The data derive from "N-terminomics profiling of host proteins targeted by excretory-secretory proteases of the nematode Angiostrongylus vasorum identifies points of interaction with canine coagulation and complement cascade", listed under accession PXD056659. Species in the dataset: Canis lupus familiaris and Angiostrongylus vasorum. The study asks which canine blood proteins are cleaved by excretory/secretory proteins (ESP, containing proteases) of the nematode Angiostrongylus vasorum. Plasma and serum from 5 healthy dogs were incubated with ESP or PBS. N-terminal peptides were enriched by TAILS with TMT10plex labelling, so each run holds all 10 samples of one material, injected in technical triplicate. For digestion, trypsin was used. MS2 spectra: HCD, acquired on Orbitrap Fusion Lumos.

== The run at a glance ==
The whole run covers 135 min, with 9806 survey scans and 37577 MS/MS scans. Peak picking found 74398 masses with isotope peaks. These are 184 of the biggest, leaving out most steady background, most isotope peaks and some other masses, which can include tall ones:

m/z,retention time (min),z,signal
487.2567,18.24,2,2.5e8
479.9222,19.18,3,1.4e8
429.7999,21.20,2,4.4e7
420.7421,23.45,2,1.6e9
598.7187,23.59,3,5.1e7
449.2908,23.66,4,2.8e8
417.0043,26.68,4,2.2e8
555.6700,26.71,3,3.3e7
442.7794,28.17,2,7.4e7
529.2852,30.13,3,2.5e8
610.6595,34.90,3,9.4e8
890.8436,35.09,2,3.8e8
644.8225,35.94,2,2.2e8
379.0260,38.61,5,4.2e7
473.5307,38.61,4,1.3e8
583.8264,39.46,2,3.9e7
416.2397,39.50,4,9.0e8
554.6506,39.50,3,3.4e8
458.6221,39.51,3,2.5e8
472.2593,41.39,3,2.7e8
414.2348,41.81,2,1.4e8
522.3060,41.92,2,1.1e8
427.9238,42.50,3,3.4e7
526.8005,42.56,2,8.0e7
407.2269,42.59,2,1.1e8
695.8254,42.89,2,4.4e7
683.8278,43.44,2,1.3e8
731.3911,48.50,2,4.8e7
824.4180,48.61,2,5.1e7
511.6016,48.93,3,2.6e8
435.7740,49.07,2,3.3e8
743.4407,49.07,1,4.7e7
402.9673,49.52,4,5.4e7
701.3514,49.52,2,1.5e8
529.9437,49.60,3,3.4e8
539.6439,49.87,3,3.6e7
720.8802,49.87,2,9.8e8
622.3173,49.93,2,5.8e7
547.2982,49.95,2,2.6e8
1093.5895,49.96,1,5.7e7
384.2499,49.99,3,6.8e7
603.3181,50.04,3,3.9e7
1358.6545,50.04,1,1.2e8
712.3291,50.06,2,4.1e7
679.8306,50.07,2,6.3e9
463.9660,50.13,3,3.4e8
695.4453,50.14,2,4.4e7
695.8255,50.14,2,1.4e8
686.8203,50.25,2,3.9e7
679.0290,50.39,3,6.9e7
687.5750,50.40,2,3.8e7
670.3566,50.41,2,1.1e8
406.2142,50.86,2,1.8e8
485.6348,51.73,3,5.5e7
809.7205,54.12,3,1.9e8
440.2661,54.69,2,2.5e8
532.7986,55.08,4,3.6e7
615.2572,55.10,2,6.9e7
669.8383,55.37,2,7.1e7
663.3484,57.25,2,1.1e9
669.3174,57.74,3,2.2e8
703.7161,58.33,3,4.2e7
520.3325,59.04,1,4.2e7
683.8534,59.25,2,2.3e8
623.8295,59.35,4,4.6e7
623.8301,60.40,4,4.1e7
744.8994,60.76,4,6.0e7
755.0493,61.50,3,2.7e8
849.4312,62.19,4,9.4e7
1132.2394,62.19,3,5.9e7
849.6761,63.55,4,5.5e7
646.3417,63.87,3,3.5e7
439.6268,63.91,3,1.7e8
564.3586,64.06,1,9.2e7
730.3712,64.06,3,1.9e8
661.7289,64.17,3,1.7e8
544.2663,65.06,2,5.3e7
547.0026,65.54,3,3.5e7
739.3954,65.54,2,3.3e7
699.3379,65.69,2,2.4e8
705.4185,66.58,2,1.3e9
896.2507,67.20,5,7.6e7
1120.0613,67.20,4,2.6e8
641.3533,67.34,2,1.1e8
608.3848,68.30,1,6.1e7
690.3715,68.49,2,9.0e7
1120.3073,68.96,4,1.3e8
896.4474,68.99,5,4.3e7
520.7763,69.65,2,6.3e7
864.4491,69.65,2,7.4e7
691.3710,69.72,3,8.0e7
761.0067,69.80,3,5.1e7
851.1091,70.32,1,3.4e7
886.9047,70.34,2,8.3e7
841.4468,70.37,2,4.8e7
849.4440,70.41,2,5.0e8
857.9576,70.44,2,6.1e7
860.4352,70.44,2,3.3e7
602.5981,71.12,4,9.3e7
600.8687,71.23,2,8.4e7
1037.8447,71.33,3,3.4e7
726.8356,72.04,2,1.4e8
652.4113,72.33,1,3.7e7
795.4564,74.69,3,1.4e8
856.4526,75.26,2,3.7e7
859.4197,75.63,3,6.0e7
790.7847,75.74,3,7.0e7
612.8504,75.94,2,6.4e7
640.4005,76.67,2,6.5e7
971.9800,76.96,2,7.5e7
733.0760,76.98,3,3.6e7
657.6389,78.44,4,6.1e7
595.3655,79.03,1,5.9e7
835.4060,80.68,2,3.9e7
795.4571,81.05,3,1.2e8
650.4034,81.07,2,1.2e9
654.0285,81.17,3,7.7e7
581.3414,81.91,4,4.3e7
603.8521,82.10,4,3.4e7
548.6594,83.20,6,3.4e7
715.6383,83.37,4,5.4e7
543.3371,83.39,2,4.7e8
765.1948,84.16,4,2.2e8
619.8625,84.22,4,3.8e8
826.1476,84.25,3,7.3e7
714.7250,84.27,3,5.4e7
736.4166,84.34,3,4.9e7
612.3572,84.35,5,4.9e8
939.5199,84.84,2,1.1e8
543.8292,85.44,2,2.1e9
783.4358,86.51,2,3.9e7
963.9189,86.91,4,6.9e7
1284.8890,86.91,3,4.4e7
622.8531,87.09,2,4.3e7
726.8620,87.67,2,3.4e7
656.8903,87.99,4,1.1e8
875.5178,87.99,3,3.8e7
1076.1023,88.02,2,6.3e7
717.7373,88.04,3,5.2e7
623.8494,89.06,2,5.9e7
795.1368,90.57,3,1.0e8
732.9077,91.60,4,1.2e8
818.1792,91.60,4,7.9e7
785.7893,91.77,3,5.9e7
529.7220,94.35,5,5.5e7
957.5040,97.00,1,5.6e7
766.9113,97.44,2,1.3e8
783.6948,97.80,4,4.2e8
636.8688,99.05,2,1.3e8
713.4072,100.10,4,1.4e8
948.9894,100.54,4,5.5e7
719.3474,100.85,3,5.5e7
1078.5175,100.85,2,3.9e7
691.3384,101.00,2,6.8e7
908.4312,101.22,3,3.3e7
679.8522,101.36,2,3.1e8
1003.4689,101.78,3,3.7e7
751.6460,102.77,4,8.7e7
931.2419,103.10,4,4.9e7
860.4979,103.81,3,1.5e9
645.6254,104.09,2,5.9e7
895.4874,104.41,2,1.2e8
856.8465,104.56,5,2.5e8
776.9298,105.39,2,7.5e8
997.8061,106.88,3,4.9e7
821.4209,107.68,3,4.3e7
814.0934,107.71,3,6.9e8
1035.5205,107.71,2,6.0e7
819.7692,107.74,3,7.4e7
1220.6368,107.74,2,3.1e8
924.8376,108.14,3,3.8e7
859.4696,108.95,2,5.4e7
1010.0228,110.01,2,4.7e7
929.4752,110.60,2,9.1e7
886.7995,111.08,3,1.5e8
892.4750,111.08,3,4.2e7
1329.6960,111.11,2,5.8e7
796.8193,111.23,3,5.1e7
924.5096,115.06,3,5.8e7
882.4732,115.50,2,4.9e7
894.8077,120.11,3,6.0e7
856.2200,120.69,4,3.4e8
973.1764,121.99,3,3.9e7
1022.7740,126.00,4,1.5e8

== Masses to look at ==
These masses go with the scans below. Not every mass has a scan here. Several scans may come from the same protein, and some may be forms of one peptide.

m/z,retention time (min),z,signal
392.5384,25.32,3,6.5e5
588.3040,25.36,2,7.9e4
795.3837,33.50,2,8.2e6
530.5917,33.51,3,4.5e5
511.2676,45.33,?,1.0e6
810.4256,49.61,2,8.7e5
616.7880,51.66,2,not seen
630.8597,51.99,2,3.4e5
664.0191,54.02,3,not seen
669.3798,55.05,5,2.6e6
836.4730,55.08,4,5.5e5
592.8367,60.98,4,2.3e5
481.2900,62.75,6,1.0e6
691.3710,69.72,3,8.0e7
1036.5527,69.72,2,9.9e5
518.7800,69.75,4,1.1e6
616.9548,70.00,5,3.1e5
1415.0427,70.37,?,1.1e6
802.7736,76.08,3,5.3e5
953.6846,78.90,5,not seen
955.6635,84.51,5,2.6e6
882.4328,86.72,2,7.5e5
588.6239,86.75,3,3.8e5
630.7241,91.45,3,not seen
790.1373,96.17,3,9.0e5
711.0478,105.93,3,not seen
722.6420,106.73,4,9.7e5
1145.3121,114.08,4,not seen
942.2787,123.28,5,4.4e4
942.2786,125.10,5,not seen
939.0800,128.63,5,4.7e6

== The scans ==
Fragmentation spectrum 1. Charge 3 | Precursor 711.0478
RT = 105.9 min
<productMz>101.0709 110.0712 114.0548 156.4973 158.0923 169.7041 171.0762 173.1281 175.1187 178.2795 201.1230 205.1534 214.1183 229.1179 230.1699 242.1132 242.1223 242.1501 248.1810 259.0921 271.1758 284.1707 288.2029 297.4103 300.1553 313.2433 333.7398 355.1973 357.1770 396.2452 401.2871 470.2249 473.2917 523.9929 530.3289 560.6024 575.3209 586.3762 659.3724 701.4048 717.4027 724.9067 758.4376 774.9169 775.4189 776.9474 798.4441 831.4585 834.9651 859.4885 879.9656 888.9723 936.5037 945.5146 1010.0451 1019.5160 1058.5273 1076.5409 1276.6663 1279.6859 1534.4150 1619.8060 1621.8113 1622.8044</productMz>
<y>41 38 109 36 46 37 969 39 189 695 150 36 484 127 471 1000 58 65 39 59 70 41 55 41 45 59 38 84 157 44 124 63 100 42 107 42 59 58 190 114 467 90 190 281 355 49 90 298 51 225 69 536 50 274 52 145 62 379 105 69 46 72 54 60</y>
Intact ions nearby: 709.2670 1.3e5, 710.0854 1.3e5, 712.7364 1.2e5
Possible sequences:
1. [Acetyl]-AGALDLDK[TMT6plex]GC[Carbamidomethyl]TVEELLR | 0.99
Protein: RAS guanyl-releasing protein 2 (RASGRP2, A0A8I3Q868, Canis lupus)
Identified fragments:
242.1132 b3
171.0762 b2
888.9723 y13^2
214.1183 a3
230.1699 whole tag
717.4027 y10^2
1076.5409 y9
775.4189 y11^2 isotope
831.4585 y12^2
774.9169 y11^2
945.5146 y14^2
859.4885 y7
659.3724 y5
758.4376 y6
175.1187 y1
357.1770 internal-GALD
201.1230 internal-TV
1019.5160 y8
229.1179 internal-LD
401.2871 y3
701.4048 internal-DLDK[TMT6plex]
114.0548 b1
530.3289 y4
473.2917 internal-DK[TMT6plex]
355.1973 b4
271.1758 y2-NH3
879.9656 y13-H2O^2
242.1501 internal-GAL
470.2249 b5
1058.5273 y9-H2O
575.3209 internal-K[TMT6plex]GC[Carbamidomethyl]
259.0921 internal-EE
586.3762 internal-LDK[TMT6plex]
288.2029 y2
936.5037 y14-H2O^2
158.0923 y1-NH3
300.1553 internal-ALD
173.1281 internal-TV-CO

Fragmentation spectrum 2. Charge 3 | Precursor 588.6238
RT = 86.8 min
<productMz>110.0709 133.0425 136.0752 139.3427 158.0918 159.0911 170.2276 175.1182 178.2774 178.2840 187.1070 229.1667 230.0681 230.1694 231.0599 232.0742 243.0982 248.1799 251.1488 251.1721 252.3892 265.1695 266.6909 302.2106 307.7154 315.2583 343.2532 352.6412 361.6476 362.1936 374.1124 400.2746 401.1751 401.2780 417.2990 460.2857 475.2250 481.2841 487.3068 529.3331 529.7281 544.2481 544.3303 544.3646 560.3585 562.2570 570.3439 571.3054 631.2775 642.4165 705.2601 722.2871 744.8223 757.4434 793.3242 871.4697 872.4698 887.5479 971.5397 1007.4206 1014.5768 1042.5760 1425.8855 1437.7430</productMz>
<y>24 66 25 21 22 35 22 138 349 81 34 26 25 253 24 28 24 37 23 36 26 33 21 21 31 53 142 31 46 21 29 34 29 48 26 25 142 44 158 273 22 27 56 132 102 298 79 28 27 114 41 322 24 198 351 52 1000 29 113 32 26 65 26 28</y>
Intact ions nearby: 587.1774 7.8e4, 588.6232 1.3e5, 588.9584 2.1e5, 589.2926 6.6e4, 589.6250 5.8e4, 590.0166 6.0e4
Possible sequences:
1. [TMT6plex]-IWLDDVAC[Carbamidomethyl]SGNER | 0.99
Protein: Apoptosis inhibitor of macrophage (CD5L, W8VYQ1, Canis lupus)
Identified fragments:
872.4698 b5
793.3242 y7
722.2871 y6
562.2570 y5
529.3331 b2
230.1694 whole tag
757.4434 b4
475.2250 y4
343.2532 b1
175.1182 y1
642.4165 b3
971.5397 b6
133.0425 Imm-C(cam)
1042.5760 b7
315.2583 a1
361.6476 y6^2
705.2601 y6-NH3
159.0911 Imm-W
1007.4206 y9
352.6412 y6-H2O^2
401.1751 y3-NH3
232.0742 internal-AC[Carbamidomethyl]
544.2481 y5-H2O
1014.5768 a7
231.0599 internal-DD
158.0918 y1-NH3

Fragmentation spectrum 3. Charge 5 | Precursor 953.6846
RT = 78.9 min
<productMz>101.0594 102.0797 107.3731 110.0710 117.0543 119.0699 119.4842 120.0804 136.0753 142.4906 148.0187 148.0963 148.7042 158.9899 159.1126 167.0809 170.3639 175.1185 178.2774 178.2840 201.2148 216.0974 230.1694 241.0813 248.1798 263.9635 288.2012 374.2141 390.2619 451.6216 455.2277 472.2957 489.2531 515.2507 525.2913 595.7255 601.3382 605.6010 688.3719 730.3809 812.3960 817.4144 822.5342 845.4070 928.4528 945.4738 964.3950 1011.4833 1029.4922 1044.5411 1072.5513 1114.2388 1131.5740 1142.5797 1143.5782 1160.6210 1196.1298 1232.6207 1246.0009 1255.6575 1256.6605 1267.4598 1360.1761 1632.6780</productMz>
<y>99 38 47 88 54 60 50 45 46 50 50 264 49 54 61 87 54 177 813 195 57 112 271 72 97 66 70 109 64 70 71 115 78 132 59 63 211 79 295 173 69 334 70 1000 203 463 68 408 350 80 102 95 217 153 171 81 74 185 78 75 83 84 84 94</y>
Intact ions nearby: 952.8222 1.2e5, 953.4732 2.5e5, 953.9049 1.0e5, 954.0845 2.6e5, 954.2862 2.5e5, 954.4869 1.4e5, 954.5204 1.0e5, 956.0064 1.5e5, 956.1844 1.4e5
Possible sequences:
1. [TMT6plex]-ALEEEDPSLLGLMQ[Deamidated]GYMQHATK[TMT6plex]TAQDTLTSVQESQVAQR picked at isotope +1 | 0.40
2. [TMT6plex]-ALEEEDPSLLGLMQGYMQ[Deamidated]HATK[TMT6plex]TAQDTLTSVQESQVAQR picked at isotope +1 | 0.40
3. [TMT6plex]-ALEEEDPSLLGLMQGYMQHATK[TMT6plex]TAQDTLTSVQESQVAQR picked at isotope +2 | 0.05
Protein: Apolipoprotein C-III (APOC3, P12279, Canis lupus)
Identified fragments (top candidate):
945.4738 y8
817.4144 y7
688.3719 y6
230.1694 whole tag
1131.5740 y10
601.3382 y5
928.4528 y8-NH3
1232.6207 y11
175.1185 y1
374.2141 y3
110.0710 Imm-H
1160.6210 y19^2
1044.5411 y9
1255.6575 y21-H2O^2
1196.1298 y20^2
136.0753 Imm-Y

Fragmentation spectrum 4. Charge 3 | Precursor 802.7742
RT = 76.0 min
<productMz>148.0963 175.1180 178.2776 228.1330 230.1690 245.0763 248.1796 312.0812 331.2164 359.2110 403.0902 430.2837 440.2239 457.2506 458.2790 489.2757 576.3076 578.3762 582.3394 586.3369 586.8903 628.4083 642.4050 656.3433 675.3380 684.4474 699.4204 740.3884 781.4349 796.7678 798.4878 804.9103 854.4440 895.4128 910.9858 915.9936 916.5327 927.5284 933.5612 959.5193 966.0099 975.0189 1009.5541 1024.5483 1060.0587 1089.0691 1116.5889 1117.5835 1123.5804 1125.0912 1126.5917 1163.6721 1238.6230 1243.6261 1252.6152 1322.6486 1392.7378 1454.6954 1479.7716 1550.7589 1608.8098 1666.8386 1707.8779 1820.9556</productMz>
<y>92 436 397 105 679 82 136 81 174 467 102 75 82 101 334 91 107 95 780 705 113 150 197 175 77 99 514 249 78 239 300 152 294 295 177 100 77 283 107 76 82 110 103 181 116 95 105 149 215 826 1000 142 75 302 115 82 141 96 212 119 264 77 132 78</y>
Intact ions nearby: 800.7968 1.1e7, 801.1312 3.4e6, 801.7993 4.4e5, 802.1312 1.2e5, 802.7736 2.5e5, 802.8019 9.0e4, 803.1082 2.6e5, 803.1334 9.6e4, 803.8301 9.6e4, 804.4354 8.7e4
Possible sequences:
1. [TMT6plex]-EVQMVESGGDLVK[TMT6plex]SGGSLR | 0.40
Identified fragments:
586.3369 b3
230.1690 whole tag
359.2110 b1
175.1180 y1
458.2790 b2
796.7678 precursor-H2O^3
1024.5483 y18^2
910.9858 y16^2
331.2164 a1
1060.0587 b17^2
975.0189 y17^2
933.5612 y7
576.3076 y6
1116.5889 b18^2
915.9936 b13^2
489.2757 y5
966.0099 y17-H2O^2
1820.9556 y16
916.5327 y7-NH3
959.5193 b14^2
430.2837 a2

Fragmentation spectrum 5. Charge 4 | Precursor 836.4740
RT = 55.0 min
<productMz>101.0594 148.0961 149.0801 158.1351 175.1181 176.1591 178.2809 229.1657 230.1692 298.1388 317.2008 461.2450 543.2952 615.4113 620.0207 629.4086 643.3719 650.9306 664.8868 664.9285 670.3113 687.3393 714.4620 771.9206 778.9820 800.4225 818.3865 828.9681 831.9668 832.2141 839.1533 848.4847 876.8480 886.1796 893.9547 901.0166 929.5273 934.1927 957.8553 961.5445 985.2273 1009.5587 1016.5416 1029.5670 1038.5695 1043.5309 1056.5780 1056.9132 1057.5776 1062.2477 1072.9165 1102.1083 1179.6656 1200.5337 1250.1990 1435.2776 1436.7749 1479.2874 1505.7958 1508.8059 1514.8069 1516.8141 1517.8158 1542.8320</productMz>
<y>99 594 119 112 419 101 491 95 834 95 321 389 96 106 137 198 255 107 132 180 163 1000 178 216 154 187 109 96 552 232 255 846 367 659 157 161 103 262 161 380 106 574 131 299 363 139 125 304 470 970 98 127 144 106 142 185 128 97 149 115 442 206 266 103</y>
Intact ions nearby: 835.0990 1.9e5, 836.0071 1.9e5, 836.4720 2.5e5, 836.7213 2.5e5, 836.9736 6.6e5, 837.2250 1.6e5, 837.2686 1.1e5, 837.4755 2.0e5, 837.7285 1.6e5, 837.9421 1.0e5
Possible sequences:
1. [TMT6plex]-SPEK[TMT6plex]K[TMT6plex]AVEDEGAEQK[TMT6plex]IPEATNR | 0.99
Protein: Antithrombin-III (A0A8C0M2D1, Canis lupus)
Identified fragments:
687.3393 y6
848.4847 b15^3
230.1692 whole tag
886.1796 b16^3
1009.5587 y21^3
831.9668 precursor-H2O^4
175.1181 y1
461.2450 y4
961.5445 b18^3
317.2008 b1
1056.9132 b21^3
1029.5670 b13^2
934.1927 y19^3
643.3719 y9^2
832.2141 precursor-NH3^4
771.9206 y12^2
629.4086 b5^2
800.4225 y7
664.9285 b6^2
714.4620 b7^2
670.3113 y6-NH3
901.0166 b10^2
893.9547 y14^2
778.9820 b8^2
1043.5309 y17^2
620.0207 b11^3
985.2273 b19^3
929.5273 b11^2
1542.8320 y12
543.2952 b3
298.1388 internal-PEA

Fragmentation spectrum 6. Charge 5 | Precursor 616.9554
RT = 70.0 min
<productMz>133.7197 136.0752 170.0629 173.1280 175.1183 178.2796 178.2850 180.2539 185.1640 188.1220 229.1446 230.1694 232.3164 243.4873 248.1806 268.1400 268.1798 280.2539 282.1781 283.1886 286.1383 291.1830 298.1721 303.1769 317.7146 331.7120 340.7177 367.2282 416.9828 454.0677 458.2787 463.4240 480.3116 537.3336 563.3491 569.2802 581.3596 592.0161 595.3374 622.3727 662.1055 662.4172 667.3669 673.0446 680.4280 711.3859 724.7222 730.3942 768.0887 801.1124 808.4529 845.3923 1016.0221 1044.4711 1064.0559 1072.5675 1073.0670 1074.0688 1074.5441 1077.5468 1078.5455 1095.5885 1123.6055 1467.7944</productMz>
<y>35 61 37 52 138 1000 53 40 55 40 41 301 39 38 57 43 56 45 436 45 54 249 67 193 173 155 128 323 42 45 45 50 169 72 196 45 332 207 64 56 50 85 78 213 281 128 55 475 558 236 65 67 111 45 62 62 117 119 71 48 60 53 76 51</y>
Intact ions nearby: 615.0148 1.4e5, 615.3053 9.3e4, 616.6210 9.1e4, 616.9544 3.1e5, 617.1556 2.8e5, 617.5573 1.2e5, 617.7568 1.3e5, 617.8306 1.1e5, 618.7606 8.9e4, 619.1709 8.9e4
Possible sequences:
1. [TMT6plex]-HLTVVLGDQDLK[TMT6plex]K[TMT6plex]TEFHEQR | 0.99
Protein: Factor VII-activating protease (A0A8C0TDB5, Canis lupus)
Identified fragments:
768.0887 y15^3
730.3942 y14^3
282.1781 b3-H2O^2
581.3596 b3
367.2282 b1
230.1694 whole tag
680.4280 b4
291.1830 b3^2
801.1124 y16^3
673.0446 y12^3
592.0161 y10^3
563.3491 b3-H2O
303.1769 y2
480.3116 b2
331.7120 b4-H2O^2
175.1183 y1
340.7177 b4^2
711.3859 y13^3
662.4172 b4-H2O
845.3923 y6
286.1383 internal-LGD
569.2802 y4

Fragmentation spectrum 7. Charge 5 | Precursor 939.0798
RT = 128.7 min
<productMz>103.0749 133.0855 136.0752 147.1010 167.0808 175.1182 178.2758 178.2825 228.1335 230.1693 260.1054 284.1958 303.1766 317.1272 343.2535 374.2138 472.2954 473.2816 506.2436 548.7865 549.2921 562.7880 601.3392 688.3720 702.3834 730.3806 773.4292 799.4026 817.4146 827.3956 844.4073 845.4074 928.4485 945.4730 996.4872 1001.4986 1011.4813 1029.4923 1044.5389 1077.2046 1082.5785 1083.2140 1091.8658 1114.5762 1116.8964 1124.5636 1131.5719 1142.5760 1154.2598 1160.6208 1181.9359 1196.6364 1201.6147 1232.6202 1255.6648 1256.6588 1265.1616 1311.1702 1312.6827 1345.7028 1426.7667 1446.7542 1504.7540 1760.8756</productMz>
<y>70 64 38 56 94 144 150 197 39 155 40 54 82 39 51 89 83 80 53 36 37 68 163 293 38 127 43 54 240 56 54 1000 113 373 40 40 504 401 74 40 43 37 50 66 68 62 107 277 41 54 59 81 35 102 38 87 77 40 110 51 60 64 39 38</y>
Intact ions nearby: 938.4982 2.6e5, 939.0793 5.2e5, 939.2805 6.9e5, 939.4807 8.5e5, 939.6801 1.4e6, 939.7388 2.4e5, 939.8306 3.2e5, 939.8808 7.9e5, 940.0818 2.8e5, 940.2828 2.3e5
Possible sequences:
1. [TMT6plex]-LEEEDPSLLGLMQGYMQHATK[TMT6plex]TAQDTLTSVQESQVAQR | 0.99
Protein: Apolipoprotein C-III (APOC3, P12279, Canis lupus)
Identified fragments:
845.4074 b5
1011.4813 b7-H2O
1029.4923 b7
945.4730 y8
688.3720 y6
1142.5760 b8
817.4146 y7
601.3392 b3
230.1693 whole tag
175.1182 y1
730.3806 b4
928.4485 y8-NH3
1312.6827 b10
1131.5719 y10
1232.6202 y11
374.2138 y3
472.2954 b2
303.1766 y2
473.2816 y4
1044.5389 y9
1114.5762 a8
1446.7542 y13
1124.5636 b8-H2O
827.3956 b5-H2O
799.4026 y7-H2O
284.1958 internal-LLG
1160.6208 y19^2
1345.7028 y12
343.2535 b1
260.1054 internal-MQ
1001.4986 a7
317.1272 internal-MQG
228.1335 internal-VQ
136.0752 Imm-Y
1760.8756 y16
702.3834 a4
1255.6648 b9

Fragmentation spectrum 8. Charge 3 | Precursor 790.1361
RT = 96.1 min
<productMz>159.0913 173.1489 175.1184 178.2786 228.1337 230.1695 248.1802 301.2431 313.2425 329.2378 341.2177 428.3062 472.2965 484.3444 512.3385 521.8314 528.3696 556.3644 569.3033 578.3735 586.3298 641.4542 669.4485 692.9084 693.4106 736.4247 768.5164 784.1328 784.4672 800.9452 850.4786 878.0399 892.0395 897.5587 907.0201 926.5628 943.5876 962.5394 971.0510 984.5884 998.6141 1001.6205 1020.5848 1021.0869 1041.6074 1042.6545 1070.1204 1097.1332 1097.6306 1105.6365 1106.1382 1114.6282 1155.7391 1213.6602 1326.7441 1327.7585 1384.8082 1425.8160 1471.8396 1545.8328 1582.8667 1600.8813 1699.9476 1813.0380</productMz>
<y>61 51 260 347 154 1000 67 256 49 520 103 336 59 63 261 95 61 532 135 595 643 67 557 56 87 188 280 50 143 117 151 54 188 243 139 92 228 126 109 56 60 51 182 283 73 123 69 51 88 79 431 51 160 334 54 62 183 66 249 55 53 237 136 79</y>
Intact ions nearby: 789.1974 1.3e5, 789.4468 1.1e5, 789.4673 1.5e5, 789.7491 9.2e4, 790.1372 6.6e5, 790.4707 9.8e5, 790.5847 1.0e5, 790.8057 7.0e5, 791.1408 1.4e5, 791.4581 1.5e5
Possible sequences:
1. [TMT6plex]-VQLVESRGDLVK[TMT6plex]PGGSLR | 0.65
2. [TMT6plex]-VQVLESRGDLVK[TMT6plex]PGGSLR | 0.10
Protein: Ig-like domain-containing protein (A0A8C0S706, Canis lupus), if the peptide is right
Identified fragments (top candidate):
230.1695 whole tag
586.3298 y6
578.3735 y9^2
669.4485 b4
329.2378 b1
1213.6602 b9
1021.0869 y17^2 isotope
512.3385 internal-K[TMT6plex]PG
175.1184 y1
301.2431 a1
943.5876 y7
892.0395 b12^2
1020.5848 y17^2
1155.7391 y9
850.4786 y14^2
784.4672 precursor-NH3^3
1699.9476 y14
569.3033 y6-NH3
1042.6545 y8
341.2177 internal-QLV
521.8314 y8^2
926.5628 y7-NH3
641.4542 a4
1425.8160 b11
1327.7585 b10 isotope
472.2965 y7^2
1326.7441 b10
784.1328 precursor-H2O^3

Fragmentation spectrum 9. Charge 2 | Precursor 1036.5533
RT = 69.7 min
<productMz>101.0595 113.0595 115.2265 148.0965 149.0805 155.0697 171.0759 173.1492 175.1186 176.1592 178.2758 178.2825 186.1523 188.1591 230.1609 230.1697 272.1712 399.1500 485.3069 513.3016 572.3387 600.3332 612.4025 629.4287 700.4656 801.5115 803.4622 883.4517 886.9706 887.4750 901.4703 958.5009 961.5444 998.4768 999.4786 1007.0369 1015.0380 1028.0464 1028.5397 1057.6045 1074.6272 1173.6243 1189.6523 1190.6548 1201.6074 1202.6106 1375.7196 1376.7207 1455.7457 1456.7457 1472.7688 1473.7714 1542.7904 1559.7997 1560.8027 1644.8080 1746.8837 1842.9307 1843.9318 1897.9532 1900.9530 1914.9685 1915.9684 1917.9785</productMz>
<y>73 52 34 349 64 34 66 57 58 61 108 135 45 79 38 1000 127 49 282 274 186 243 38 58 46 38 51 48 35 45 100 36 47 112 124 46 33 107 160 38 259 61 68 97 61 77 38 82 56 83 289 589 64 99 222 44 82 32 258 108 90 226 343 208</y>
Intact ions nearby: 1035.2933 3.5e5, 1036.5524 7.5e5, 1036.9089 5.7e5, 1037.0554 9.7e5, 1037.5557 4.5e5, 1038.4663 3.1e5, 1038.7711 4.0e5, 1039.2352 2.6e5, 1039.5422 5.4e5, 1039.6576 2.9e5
Possible sequences:
1. [TMT6plex]-PWSPGEDIC[Carbamidomethyl]TAK[TMT6plex]PR | 0.99
Protein: Antithrombin-III (A0A8C0M2D1, Canis lupus)
Identified fragments:
230.1697 whole tag
1472.7688 y11
485.3069 a2
513.3016 b2
1074.6272 y7
600.3332 b3
572.3387 a3
1028.5397 precursor-NH3^2 isotope
272.1712 y2
999.4786 b7 isotope
998.4768 b7
1028.0464 precursor-NH3^2
1559.7997 y12
1190.6548 y8 isotope
1456.7457 y11-NH3 isotope
1189.6523 y8
175.1186 y1
629.4287 y3
1455.7457 y11-NH3
399.1500 internal-PGED
883.4517 b6
961.5444 y6
700.4656 y4
612.4025 y3-NH3
1375.7196 y10
1057.6045 y7-NH3
801.5115 y5

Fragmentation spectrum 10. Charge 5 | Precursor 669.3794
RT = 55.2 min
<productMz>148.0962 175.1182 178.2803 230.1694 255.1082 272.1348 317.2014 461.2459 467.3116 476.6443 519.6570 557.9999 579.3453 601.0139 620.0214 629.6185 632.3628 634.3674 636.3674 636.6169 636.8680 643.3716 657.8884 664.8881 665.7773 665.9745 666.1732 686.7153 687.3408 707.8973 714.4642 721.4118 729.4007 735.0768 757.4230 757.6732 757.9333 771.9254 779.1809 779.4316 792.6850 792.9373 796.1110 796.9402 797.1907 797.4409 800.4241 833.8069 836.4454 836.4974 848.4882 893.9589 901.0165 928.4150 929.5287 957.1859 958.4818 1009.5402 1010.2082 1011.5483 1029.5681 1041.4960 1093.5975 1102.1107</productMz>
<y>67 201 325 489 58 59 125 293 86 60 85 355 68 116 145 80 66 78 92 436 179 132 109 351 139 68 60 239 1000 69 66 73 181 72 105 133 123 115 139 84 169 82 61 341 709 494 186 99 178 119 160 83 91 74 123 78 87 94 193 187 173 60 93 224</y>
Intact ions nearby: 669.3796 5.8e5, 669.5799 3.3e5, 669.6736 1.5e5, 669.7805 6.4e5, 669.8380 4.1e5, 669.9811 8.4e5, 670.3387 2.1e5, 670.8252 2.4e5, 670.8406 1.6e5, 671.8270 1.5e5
Same neutral mass as scan 5, in a different charge state and at about the same time. Recurring here: that scan's b15^3, y1, y4, y6, y7, y9^2, y12^2 and y14^2.
Possible sequences:
1. [TMT6plex]-SPEK[TMT6plex]K[TMT6plex]AVEDEGAEQK[TMT6plex]IPEATNR | 0.99
Protein: Antithrombin-III (A0A8C0M2D1, Canis lupus)
Identified fragments:
687.3408 y6
230.1694 whole tag
557.9999 b9^3
461.2459 y4
686.7153 b13^3
175.1182 y1
800.4241 y7
729.4007 b14^3
836.4454 y13^2
1029.5681 b13^2
848.4882 b15^3
620.0214 b11^3
665.7773 precursor-H2O^5
643.3716 y9^2
317.2014 b1
929.5287 b11^2
836.4974 b9^2
601.0139 b10^3
771.9254 y12^2
1093.5975 b14^2
901.0165 b10^2
958.4818 y15^2
519.6570 b8^3
893.9589 y14^2
634.3674 y9-H2O^2
707.8973 y10^2
579.3453 y8^2
665.9745 precursor-NH3^5
714.4642 b7^2
666.1732 precursor-NH3^5 isotope
476.6443 b7^3
272.1348 y2-NH3

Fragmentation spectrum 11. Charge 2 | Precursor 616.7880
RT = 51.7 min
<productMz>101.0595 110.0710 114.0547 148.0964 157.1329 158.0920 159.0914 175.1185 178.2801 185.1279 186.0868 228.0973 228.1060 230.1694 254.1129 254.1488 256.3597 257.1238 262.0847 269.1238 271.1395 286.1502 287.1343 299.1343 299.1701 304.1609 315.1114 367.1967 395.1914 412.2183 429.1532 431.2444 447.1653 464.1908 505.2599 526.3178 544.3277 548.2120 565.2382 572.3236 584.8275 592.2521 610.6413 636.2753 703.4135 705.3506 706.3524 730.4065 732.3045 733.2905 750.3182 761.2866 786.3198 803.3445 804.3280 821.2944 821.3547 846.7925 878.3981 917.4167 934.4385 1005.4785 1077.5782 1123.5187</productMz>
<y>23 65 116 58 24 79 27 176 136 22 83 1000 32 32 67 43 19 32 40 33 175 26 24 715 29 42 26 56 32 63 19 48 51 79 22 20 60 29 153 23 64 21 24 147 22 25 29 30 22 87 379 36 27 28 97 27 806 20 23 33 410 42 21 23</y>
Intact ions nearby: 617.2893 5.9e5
Possible sequences:
1. [Acetyl]-ANALANATC[Carbamidomethyl]ER | 0.99
Protein: LIM and senescent cell antigen-like-containing domain protein (LIMS1, A0A8C0YZ34, Canis lupus)
Identified fragments:
228.0973 b2
821.3547 y7
299.1343 b3
934.4385 y8
750.3182 y6
175.1185 y1
271.1395 a3
565.2382 y4
636.2753 y5
114.0547 b1
804.3280 y7-NH3
733.2905 y6-NH3
186.0868 internal-NA
158.0920 y1-NH3
464.1908 y3
412.2183 b4
447.1653 y3-NH3
1005.4785 y9
304.1609 y2
262.0847 internal-TC[Carbamidomethyl]
917.4167 y8-NH3
257.1238 internal-ANA
395.1914 b4-NH3
548.2120 y4-NH3
299.1701 internal-NAL
803.3445 y7-H2O
286.1502 y2-H2O
157.1329 internal-AL-CO
287.1343 y2-NH3
732.3045 y6-H2O
185.1279 internal-AL

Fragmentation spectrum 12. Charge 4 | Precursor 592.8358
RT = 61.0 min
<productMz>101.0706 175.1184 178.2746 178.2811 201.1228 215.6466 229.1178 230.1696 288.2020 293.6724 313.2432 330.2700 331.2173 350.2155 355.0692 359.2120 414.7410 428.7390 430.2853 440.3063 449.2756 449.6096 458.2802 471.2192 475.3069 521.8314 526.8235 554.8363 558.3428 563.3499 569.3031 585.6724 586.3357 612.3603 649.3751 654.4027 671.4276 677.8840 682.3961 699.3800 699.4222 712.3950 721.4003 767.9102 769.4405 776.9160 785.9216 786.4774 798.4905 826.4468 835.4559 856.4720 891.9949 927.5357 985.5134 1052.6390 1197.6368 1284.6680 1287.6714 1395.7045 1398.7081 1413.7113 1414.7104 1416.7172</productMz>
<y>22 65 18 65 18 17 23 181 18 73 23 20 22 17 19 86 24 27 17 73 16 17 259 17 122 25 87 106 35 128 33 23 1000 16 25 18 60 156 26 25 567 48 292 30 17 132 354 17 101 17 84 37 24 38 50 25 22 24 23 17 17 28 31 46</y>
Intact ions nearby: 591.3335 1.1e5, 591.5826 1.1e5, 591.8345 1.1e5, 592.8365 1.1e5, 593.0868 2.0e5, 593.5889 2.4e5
Possible sequences:
1. [TMT6plex]-EVQLVESRGDLVK[Succinyl]PGGSLR | 0.90
Protein: Ig-like domain-containing protein (A0A8C0S706, Canis lupus)
Identified fragments:
586.3357 b3
699.4222 b4
785.9216 y14^2
721.4003 y13^2
458.2802 b2
230.1696 whole tag
677.8840 y12^2
776.9160 y14-H2O^2
798.4905 b5
359.2120 b1
835.4559 y15^2
293.6724 y6^2
175.1184 y1
671.4276 a4
712.3950 y13-H2O^2
927.5357 b6
558.3428 a3
569.3031 b3-NH3
682.3961 b4-NH3
891.9949 b13^2
229.1178 internal-VE
331.2173 a1
101.0706 Imm-Q
201.1228 internal-SL
288.2020 y2
826.4468 y15-H2O^2
430.2853 a2

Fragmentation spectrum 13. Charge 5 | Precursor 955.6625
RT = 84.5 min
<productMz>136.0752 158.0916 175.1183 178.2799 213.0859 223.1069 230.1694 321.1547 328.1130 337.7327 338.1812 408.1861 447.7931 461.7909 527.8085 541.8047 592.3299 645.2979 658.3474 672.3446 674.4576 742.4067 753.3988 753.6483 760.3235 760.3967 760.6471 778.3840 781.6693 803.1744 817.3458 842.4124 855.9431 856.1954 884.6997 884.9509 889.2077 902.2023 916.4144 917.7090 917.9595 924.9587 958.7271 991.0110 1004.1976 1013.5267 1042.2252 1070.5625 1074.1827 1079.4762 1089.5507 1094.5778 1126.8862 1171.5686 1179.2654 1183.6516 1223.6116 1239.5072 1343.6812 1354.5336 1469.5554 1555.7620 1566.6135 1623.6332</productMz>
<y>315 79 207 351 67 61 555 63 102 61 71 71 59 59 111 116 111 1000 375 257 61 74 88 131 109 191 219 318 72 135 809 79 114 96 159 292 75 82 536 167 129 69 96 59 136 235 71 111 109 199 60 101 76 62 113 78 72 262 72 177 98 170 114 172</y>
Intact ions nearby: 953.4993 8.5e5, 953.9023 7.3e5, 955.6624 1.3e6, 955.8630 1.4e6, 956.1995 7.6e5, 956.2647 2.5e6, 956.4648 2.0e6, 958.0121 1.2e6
Possible sequences:
1. [TMT6plex]-SK[TMT6plex]FTC[Carbamidomethyl]TC[Carbamidomethyl]PDQFK[TMT6plex]GK[TMT6plex]FC[Carbamidomethyl]EIGPDDC[Carbamidomethyl]YVGDGYSYR | 0.99
Protein: Factor VII-activating protease (A0A8C0TDB5, Canis lupus)
Identified fragments:
645.2979 y5
817.3458 y7
230.1694 whole tag
916.4144 y8
778.3840 b9^2
136.0752 Imm-Y
1239.5072 y10
672.3446 b7^2
1013.5267 b17^3
175.1183 y1
1079.4762 y9
1354.5336 y11
1623.6332 y14
1555.7620 b9
541.8047 b5^2
1566.6135 y13
1179.2654 b22^3
592.3299 b6^2
760.3235 y6
328.1130 internal-PDD
1094.5778 b12^2
1469.5554 y12
842.4124 b10^2
158.0916 y1-NH3
1183.6516 b6
1343.6812 b7
408.1861 y3-NH3
338.1812 y2
213.0859 internal-PD
321.1547 y2-NH3
337.7327 b2^2
674.4576 b2
461.7909 b4^2

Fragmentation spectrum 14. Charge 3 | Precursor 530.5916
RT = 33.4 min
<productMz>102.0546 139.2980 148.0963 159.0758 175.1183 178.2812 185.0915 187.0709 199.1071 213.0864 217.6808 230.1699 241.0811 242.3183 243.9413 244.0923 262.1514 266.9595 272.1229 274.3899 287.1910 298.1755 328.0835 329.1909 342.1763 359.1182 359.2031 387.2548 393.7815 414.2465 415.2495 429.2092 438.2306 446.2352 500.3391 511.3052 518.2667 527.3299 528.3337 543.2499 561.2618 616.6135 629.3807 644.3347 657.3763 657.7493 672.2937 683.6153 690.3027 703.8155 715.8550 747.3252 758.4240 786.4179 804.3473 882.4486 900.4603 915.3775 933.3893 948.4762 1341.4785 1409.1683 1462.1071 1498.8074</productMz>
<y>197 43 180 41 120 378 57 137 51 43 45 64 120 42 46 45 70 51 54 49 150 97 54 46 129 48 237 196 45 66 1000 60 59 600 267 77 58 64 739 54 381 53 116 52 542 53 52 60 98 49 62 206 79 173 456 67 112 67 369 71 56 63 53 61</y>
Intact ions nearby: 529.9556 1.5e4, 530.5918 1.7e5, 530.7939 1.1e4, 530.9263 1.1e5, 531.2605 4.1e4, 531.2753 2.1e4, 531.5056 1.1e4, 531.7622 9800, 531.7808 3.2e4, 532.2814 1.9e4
Possible sequences:
1. [TMT6plex]-GQLEEGGEDSPSR | 0.99
Protein: Serpin family D member 1 (SERPIND1, A0A8I3PPY1, Canis lupus)
Identified fragments:
415.2495 b2
528.3337 b3
446.2352 y4
657.3763 b4
804.3473 y8
561.2618 y5
933.3893 y9
500.3391 a3
359.2031 y3
747.3252 y7
102.0546 Imm-E
387.2548 a2
786.4179 b5
287.1910 b1
187.0709 internal-EG
342.1763 y3-NH3
175.1183 y1
629.3807 a4
900.4603 b7
690.3027 y6
758.4240 a5
511.3052 b3-NH3
262.1514 y2
882.4486 b7-H2O
915.3775 y9-H2O
230.1699 whole tag
429.2092 y4-NH3
185.0915 internal-SP
272.1229 internal-SPS
543.2499 y5-H2O
672.2937 y6-H2O
359.1182 internal-GGED
244.0923 internal-EGG
159.0758 internal-EG-CO

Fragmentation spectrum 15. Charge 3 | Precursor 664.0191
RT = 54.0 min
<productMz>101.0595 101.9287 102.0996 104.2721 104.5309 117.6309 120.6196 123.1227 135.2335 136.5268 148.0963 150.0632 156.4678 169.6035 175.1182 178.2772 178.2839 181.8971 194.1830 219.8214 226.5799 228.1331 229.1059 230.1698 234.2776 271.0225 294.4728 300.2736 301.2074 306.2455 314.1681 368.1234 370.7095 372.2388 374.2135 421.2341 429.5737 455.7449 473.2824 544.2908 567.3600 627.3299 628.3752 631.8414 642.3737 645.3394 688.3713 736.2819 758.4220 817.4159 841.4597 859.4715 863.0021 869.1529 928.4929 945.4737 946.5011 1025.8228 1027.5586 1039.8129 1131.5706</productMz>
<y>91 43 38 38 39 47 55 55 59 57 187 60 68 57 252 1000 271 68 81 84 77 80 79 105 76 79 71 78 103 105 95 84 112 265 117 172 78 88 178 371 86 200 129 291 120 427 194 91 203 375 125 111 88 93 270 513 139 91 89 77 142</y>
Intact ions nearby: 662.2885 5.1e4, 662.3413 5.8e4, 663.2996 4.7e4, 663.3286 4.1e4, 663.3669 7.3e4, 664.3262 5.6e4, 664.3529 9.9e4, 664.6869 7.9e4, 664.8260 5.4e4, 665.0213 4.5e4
Relative to scan 7, this peptide measures about 2701.33 Da lighter. Shared peaks include scan 7's y1, y3, y4, y6, y7, y8 and y10.
Possible sequences:
1. [TMT6plex]-AQDTLTSVQESQVAQR | 0.99
Protein: Apolipoprotein C-III (APOC3, P12279, Canis lupus)
Identified fragments:
945.4737 y8
645.3394 b4
817.4159 y7
544.2908 b3
928.4929 b7-H2O
175.1182 y1
758.4220 b5
627.3299 b4-H2O
688.3713 y6
473.2824 y4
1131.5706 y10
946.5011 b7
841.4597 b6-H2O
374.2135 y3
859.4715 b6
230.1698 whole tag
301.2074 b1
1027.5586 b8-H2O
228.1331 internal-VQ

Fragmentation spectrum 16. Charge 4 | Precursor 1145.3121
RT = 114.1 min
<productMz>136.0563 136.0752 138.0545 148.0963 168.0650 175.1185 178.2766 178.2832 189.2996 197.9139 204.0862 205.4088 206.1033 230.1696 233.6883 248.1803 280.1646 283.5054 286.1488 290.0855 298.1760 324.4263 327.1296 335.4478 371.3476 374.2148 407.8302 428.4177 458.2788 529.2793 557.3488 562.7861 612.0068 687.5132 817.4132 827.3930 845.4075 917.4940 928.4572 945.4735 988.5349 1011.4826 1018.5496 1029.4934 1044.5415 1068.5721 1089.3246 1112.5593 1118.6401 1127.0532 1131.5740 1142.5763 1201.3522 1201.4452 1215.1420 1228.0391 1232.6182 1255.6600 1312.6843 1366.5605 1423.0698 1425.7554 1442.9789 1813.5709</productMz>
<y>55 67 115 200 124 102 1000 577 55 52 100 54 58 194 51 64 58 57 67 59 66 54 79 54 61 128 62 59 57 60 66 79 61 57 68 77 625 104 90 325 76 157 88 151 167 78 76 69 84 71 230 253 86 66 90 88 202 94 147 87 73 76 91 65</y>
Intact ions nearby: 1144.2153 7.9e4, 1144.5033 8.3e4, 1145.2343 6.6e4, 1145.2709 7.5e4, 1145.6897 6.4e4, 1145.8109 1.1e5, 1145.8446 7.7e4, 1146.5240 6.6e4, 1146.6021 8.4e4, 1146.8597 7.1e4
Possible sequences:
1. [TMT6plex]-LEEEDPSLLGLMQGYM[Oxidation]QHATK[Succinyl]TAQDTLTSVQESQVAQR | 0.20
2. [TMT6plex]-LEEEDPSLLGLM[Oxidation]QGYMQHATK[Succinyl]TAQDTLTSVQESQVAQR | 0.20
Protein: Apolipoprotein C-III (APOC3, P12279, Canis lupus), if the peptide is right
Identified fragments (top candidate):
845.4075 b5
945.4735 y8
1142.5763 b8
1131.5740 y10
1232.6182 y11
230.1696 whole tag
1044.5415 y9
1011.4826 b7-H2O
1029.4934 b7
1312.6843 b10
374.2148 y3
175.1185 y1
1255.6600 b9
827.3930 b5-H2O
1425.7554 b11
817.4132 y7
286.1488 y2-NH3
136.0752 Imm-Y
298.1760 internal-PSL
280.1646 internal-PSL-H2O

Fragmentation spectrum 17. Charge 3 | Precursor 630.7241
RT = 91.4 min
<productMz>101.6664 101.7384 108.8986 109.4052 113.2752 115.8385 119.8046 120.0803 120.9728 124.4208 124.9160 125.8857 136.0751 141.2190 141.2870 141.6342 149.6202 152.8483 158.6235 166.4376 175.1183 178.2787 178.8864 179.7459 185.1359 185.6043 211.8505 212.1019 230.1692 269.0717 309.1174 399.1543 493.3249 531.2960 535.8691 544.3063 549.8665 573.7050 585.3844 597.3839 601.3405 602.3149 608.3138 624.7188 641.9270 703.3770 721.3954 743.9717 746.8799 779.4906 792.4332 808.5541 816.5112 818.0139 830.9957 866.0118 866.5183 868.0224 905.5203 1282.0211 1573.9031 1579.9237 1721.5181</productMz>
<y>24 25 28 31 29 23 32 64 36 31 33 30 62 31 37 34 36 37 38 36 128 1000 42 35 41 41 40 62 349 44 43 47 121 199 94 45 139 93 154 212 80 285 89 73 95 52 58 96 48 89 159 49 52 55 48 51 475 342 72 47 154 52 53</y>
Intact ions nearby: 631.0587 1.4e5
Possible sequences:
1. [TMT6plex]-AVK[Succinyl]K[TMT6plex]IAIFGATGR | 0.75
Protein: Biliverdin reductase B (BLVRB, A0A8C0SBH4, Canis lupus), if the peptide is right
Identified fragments:
230.1692 whole tag
792.4332 y8
585.3844 b6^2
549.8665 b5^2
175.1183 y1
493.3249 b4^2
743.9717 b9^2
641.9270 b7^2
779.4906 b10^2
608.3138 y6
624.7188 precursor-H2O^3
905.5203 y9
120.0803 Imm-F
721.3954 y7

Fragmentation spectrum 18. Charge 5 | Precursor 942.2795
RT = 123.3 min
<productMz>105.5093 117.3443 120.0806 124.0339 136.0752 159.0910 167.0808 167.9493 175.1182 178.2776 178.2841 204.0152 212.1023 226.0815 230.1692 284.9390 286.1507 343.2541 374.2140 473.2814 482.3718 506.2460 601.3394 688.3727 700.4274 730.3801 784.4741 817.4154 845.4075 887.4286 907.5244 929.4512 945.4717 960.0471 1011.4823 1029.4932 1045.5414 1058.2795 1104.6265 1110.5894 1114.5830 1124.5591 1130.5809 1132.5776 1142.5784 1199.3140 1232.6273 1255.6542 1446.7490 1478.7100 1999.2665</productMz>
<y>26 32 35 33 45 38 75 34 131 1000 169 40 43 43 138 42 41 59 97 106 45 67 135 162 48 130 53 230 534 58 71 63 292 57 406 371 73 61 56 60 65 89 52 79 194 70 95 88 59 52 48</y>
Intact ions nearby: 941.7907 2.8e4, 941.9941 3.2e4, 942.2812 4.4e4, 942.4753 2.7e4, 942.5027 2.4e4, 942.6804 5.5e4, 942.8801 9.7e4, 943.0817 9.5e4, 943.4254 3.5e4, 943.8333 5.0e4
Possible sequences:
1. [TMT6plex]-LEEEDPSLLGLM[Oxidation]QGYMQHATK[TMT6plex]TAQDTLTSVQESQVAQR | 0.50
2. [TMT6plex]-LEEEDPSLLGLMQGYM[Oxidation]QHATK[TMT6plex]TAQDTLTSVQESQVAQR | 0.40
Protein: Apolipoprotein C-III (APOC3, P12279, Canis lupus)
Identified fragments (top candidate):
845.4075 b5
1011.4823 b7-H2O
1029.4932 b7
945.4717 y8
817.4154 y7
1142.5784 b8
688.3727 y6
230.1692 whole tag
601.3394 b3
175.1182 y1
730.3801 b4
473.2814 y4
374.2140 y3
1232.6273 y11
1124.5591 b8-H2O
1255.6542 b9
1132.5776 y28^3
1114.5830 a8
1446.7490 y13
343.2541 b1
136.0752 Imm-Y
286.1507 y2-NH3

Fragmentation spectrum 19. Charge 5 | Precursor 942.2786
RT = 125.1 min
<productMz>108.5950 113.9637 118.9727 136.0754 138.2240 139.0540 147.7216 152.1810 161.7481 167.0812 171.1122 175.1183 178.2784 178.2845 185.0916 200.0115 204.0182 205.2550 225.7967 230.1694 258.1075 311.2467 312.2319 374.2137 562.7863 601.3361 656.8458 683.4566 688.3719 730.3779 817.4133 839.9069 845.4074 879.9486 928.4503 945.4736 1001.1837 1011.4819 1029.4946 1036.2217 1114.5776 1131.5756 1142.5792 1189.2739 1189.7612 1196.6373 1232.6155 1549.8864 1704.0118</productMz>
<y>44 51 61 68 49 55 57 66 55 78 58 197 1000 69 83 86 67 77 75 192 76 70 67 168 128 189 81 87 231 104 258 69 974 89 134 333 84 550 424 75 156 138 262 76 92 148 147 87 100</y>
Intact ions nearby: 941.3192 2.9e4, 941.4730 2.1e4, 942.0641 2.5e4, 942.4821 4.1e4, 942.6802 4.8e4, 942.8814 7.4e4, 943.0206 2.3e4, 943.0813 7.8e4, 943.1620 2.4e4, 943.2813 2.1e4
Possible sequences:
1. [TMT6plex]-LEEEDPSLLGLMQGYM[Oxidation]QHATK[TMT6plex]TAQDTLTSVQESQVAQR | 0.45
2. [TMT6plex]-LEEEDPSLLGLM[Oxidation]QGYMQHATK[TMT6plex]TAQDTLTSVQESQVAQR | 0.45
Protein: Apolipoprotein C-III (APOC3, P12279, Canis lupus)
Identified fragments (top candidate):
845.4074 b5
1011.4819 b7-H2O
1029.4946 b7
945.4736 y8
1142.5792 b8
817.4133 y7
688.3719 y6
175.1183 y1
230.1694 whole tag
601.3361 b3
374.2137 y3
1114.5776 a8
1232.6155 y11
1131.5756 y10
928.4503 y8-NH3
730.3779 b4
185.0916 internal-PS
167.0812 internal-PS-H2O
258.1075 internal-QE
1189.2739 y30^3
136.0754 Imm-Y
171.1122 internal-LG

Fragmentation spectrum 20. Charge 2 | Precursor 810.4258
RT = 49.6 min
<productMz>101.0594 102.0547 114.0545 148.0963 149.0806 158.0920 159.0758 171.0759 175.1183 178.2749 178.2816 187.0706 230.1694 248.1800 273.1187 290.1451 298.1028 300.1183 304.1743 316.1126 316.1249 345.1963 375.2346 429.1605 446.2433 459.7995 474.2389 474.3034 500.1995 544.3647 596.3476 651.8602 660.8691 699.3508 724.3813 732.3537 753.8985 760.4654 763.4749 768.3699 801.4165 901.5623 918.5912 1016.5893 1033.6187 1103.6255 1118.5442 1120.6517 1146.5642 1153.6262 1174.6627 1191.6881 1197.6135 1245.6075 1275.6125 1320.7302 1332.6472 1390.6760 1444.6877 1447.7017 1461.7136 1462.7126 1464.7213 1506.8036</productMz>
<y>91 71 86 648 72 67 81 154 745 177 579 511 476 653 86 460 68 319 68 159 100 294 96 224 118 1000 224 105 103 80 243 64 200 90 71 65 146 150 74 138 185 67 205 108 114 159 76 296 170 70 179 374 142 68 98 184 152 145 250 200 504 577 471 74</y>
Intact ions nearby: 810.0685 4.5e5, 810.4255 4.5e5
Possible sequences:
1. [Acetyl]-AGEEASDSK[TMT6plex]VSLR | 0.99
Protein: ATP-dependent 6-phosphofructokinase (PFKP, A0A8P0SB20, Canis lupus)
Identified fragments:
459.7995 y6^2
175.1183 y1
187.0706 internal-GE
230.1694 whole tag
1191.6881 y9
300.1183 b3
1120.6517 y8
596.3476 y9^2
429.1605 b4
918.5912 y6
660.8691 y10^2
801.4165 precursor-H2O^2
1320.7302 y10
1174.6627 y9-NH3
316.1126 internal-GEE
1103.6255 y8-NH3
171.0759 b2
1332.6472 b11
753.8985 y12^2
1033.6187 y7
1016.5893 y7-NH3
474.3034 y4
500.1995 b5
375.2346 y3
114.0545 b1
159.0758 internal-AS
544.3647 internal-SK[TMT6plex]V
1506.8036 y12
102.0547 Imm-E
298.1028 internal-GEE-H2O
1245.6075 b10
901.5623 y6-NH3
158.0920 y1-NH3
651.8602 y10-H2O^2

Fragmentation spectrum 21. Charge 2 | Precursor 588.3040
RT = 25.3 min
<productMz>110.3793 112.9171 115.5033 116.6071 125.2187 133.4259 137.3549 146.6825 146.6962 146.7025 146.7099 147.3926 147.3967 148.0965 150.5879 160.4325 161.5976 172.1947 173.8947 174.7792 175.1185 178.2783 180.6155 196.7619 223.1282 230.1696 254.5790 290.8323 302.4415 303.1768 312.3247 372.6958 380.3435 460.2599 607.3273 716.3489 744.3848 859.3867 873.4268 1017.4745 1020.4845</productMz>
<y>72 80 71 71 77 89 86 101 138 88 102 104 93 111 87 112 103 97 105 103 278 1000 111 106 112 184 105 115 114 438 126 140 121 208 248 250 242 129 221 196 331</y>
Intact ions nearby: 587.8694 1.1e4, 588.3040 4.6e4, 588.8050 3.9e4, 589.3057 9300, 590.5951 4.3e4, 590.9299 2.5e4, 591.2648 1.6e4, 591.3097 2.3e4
Possible sequences:
1. [TMT6plex]-TEFHEQR | 0.95
Protein: Factor VII-activating protease (A0A8C0TDB5, Canis lupus)
Identified fragments:
303.1768 y2
175.1185 y1
716.3489 y5
607.3273 b3
744.3848 b4
873.4268 b5
460.2599 b2
230.1696 whole tag
372.6958 b4^2

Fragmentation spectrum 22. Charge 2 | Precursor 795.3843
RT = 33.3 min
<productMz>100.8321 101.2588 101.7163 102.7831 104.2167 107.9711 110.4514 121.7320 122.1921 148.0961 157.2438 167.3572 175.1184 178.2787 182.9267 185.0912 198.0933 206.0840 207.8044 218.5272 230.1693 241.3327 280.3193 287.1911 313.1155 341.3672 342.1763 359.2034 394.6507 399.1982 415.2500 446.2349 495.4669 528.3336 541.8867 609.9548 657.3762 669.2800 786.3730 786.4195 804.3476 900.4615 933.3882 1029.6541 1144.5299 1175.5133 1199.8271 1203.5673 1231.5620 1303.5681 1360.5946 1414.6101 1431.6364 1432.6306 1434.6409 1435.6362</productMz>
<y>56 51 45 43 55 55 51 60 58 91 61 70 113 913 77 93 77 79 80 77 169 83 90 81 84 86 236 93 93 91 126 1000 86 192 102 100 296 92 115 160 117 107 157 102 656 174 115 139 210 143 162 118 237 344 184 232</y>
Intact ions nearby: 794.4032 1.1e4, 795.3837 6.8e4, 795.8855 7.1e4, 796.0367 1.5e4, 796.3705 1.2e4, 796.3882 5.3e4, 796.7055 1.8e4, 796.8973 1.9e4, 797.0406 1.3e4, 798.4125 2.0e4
Same neutral mass as scan 14, at another charge and at about the same time. Recurring here: scan 14's b4, b5, b7, y1, y3, y4, y8 and y9.
Possible sequences:
1. [TMT6plex]-GQLEEGGEDSPSR | 0.99
Protein: Serpin family D member 1 (SERPIND1, A0A8I3PPY1, Canis lupus)
Identified fragments:
446.2349 y4
1144.5299 b9
657.3762 b4
342.1763 y3-NH3
1231.5620 b10
528.3336 b3
1175.5133 y11
230.1693 whole tag
786.4195 b5
933.3882 y9
1303.5681 y12
1203.5673 a10
415.2500 b2
804.3476 y8
786.3730 precursor-H2O^2
175.1184 y1
900.4615 b7
359.2034 y3
185.0912 internal-SP
287.1911 b1

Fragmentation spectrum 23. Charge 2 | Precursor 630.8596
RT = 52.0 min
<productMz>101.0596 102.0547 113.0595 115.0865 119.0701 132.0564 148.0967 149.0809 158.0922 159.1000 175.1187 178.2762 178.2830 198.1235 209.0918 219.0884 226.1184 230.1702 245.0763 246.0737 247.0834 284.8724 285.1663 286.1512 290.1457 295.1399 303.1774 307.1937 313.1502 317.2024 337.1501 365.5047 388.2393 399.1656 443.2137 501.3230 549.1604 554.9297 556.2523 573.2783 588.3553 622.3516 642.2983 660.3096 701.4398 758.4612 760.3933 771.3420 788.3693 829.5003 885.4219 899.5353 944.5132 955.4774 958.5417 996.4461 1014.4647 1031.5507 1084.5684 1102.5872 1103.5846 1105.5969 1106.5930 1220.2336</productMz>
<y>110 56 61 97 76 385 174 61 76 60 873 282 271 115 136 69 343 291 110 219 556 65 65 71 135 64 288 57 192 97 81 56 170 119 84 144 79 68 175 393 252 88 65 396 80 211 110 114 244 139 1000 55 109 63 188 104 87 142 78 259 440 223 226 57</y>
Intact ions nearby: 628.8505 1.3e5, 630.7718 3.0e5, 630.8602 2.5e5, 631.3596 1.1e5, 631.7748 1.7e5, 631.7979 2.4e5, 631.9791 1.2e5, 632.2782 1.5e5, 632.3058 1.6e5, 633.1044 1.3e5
Possible sequences:
1. [TMT6plex]-SALSLGAEQR | 0.99
Protein: Serpin family F member 1 (SERPINF1, A0A8C0PWC9, Canis lupus)
Identified fragments:
175.1187 y1
230.1702 whole tag
303.1774 y2
588.3553 b4
758.4612 b6
958.5417 b8
388.2393 b2
501.3230 b3
829.5003 b7
760.3933 y7
944.5132 y9
317.2024 b1
622.3516 precursor-NH3^2
701.4398 b5
158.0922 y1-NH3
286.1512 y2-NH3
285.1663 y2-H2O
102.0547 Imm-E

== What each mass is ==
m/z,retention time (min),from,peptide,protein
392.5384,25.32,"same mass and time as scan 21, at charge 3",[TMT6plex]-TEFHEQR,Factor VII-activating protease (A0A8C0TDB5)
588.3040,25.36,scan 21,[TMT6plex]-TEFHEQR,Factor VII-activating protease (A0A8C0TDB5)
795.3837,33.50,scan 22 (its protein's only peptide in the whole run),[TMT6plex]-GQLEEGGEDSPSR,SERPIND1 (rests on one peptide)
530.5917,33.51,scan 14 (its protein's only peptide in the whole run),[TMT6plex]-GQLEEGGEDSPSR,SERPIND1 (rests on one peptide)
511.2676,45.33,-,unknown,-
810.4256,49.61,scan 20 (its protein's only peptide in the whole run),[Acetyl]-AGEEASDSK[TMT6plex]VSLR,PFKP (rests on one peptide)
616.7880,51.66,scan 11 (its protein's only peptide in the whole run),[Acetyl]-ANALANATC[Carbamidomethyl]ER,LIMS1 (rests on one peptide)
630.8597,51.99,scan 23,[TMT6plex]-SALSLGAEQR,SERPINF1
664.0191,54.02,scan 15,[TMT6plex]-AQDTLTSVQESQVAQR,APOC3
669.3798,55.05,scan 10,[TMT6plex]-SPEK[TMT6plex]K[TMT6plex]AVEDEGAEQK[TMT6plex]IPEATNR,Antithrombin-III (A0A8C0M2D1)
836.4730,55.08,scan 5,[TMT6plex]-SPEK[TMT6plex]K[TMT6plex]AVEDEGAEQK[TMT6plex]IPEATNR,Antithrombin-III (A0A8C0M2D1)
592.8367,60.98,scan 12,[TMT6plex]-EVQLVESRGDLVK[Succinyl]PGGSLR,Ig-like domain-containing protein (A0A8C0S706)
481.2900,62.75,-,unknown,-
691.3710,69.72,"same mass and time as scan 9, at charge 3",[TMT6plex]-PWSPGEDIC[Carbamidomethyl]TAK[TMT6plex]PR,Antithrombin-III (A0A8C0M2D1)
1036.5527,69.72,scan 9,[TMT6plex]-PWSPGEDIC[Carbamidomethyl]TAK[TMT6plex]PR,Antithrombin-III (A0A8C0M2D1)
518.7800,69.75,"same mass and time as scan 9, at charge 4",[TMT6plex]-PWSPGEDIC[Carbamidomethyl]TAK[TMT6plex]PR,Antithrombin-III (A0A8C0M2D1)
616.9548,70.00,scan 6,[TMT6plex]-HLTVVLGDQDLK[TMT6plex]K[TMT6plex]TEFHEQR,Factor VII-activating protease (A0A8C0TDB5)
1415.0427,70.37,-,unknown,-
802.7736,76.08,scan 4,[TMT6plex]-EVQMVESGGDLVK[TMT6plex]SGGSLR (only a guess),-
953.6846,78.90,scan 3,[TMT6plex]-ALEEEDPSLLGLMQ[Deamidated]GYMQHATK[TMT6plex]TAQDTLTSVQESQVAQR picked at isotope +1 (uncertain),APOC3
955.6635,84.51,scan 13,[TMT6plex]-SK[TMT6plex]FTC[Carbamidomethyl]TC[Carbamidomethyl]PDQFK[TMT6plex]GK[TMT6plex]FC[Carbamidomethyl]EIGPDDC[Carbamidomethyl]YVGDGYSYR,Factor VII-activating protease (A0A8C0TDB5)
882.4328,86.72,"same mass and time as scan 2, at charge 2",[TMT6plex]-IWLDDVAC[Carbamidomethyl]SGNER,CD5L
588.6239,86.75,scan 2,[TMT6plex]-IWLDDVAC[Carbamidomethyl]SGNER,CD5L
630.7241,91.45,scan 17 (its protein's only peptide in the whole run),[TMT6plex]-AVK[Succinyl]K[TMT6plex]IAIFGATGR (uncertain),"BLVRB, if the peptide is right (rests on one peptide)"
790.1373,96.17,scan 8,[TMT6plex]-VQLVESRGDLVK[TMT6plex]PGGSLR (uncertain),"Ig-like domain-containing protein (A0A8C0S706), if the peptide is right"
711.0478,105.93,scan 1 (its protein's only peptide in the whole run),[Acetyl]-AGALDLDK[TMT6plex]GC[Carbamidomethyl]TVEELLR,RASGRP2 (rests on one peptide)
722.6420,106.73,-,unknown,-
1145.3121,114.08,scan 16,[TMT6plex]-LEEEDPSLLGLMQGYM[Oxidation]QHATK[Succinyl]TAQDTLTSVQESQVAQR (only a guess),"APOC3, if the peptide is right"
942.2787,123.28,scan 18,[TMT6plex]-LEEEDPSLLGLM[Oxidation]QGYMQHATK[TMT6plex]TAQDTLTSVQESQVAQR (site uncertain),APOC3
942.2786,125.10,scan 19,[TMT6plex]-LEEEDPSLLGLMQGYM[Oxidation]QHATK[TMT6plex]TAQDTLTSVQESQVAQR (site uncertain),APOC3
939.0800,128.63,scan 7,[TMT6plex]-LEEEDPSLLGLMQGYMQHATK[TMT6plex]TAQDTLTSVQESQVAQR,APOC3

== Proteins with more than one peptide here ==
- Scans 3, 7, 15, 18 and 19: 3 peptides of Apolipoprotein C-III (APOC3, P12279, Canis lupus). These scans cover residues 20-58 of its 100 residues. Scan 16 may belong here too.
- Scans 5, 9 and 10: 2 peptides of Antithrombin-III (A0A8C0M2D1, Canis lupus). These scans cover residues 1189-1202 and 1214-1235 of its 1621 residues.
- Scans 6, 13 and 21: 3 peptides of Factor VII-activating protease (A0A8C0TDB5, Canis lupus). These scans cover residues 170-201 and 367-386 of its 557 residues.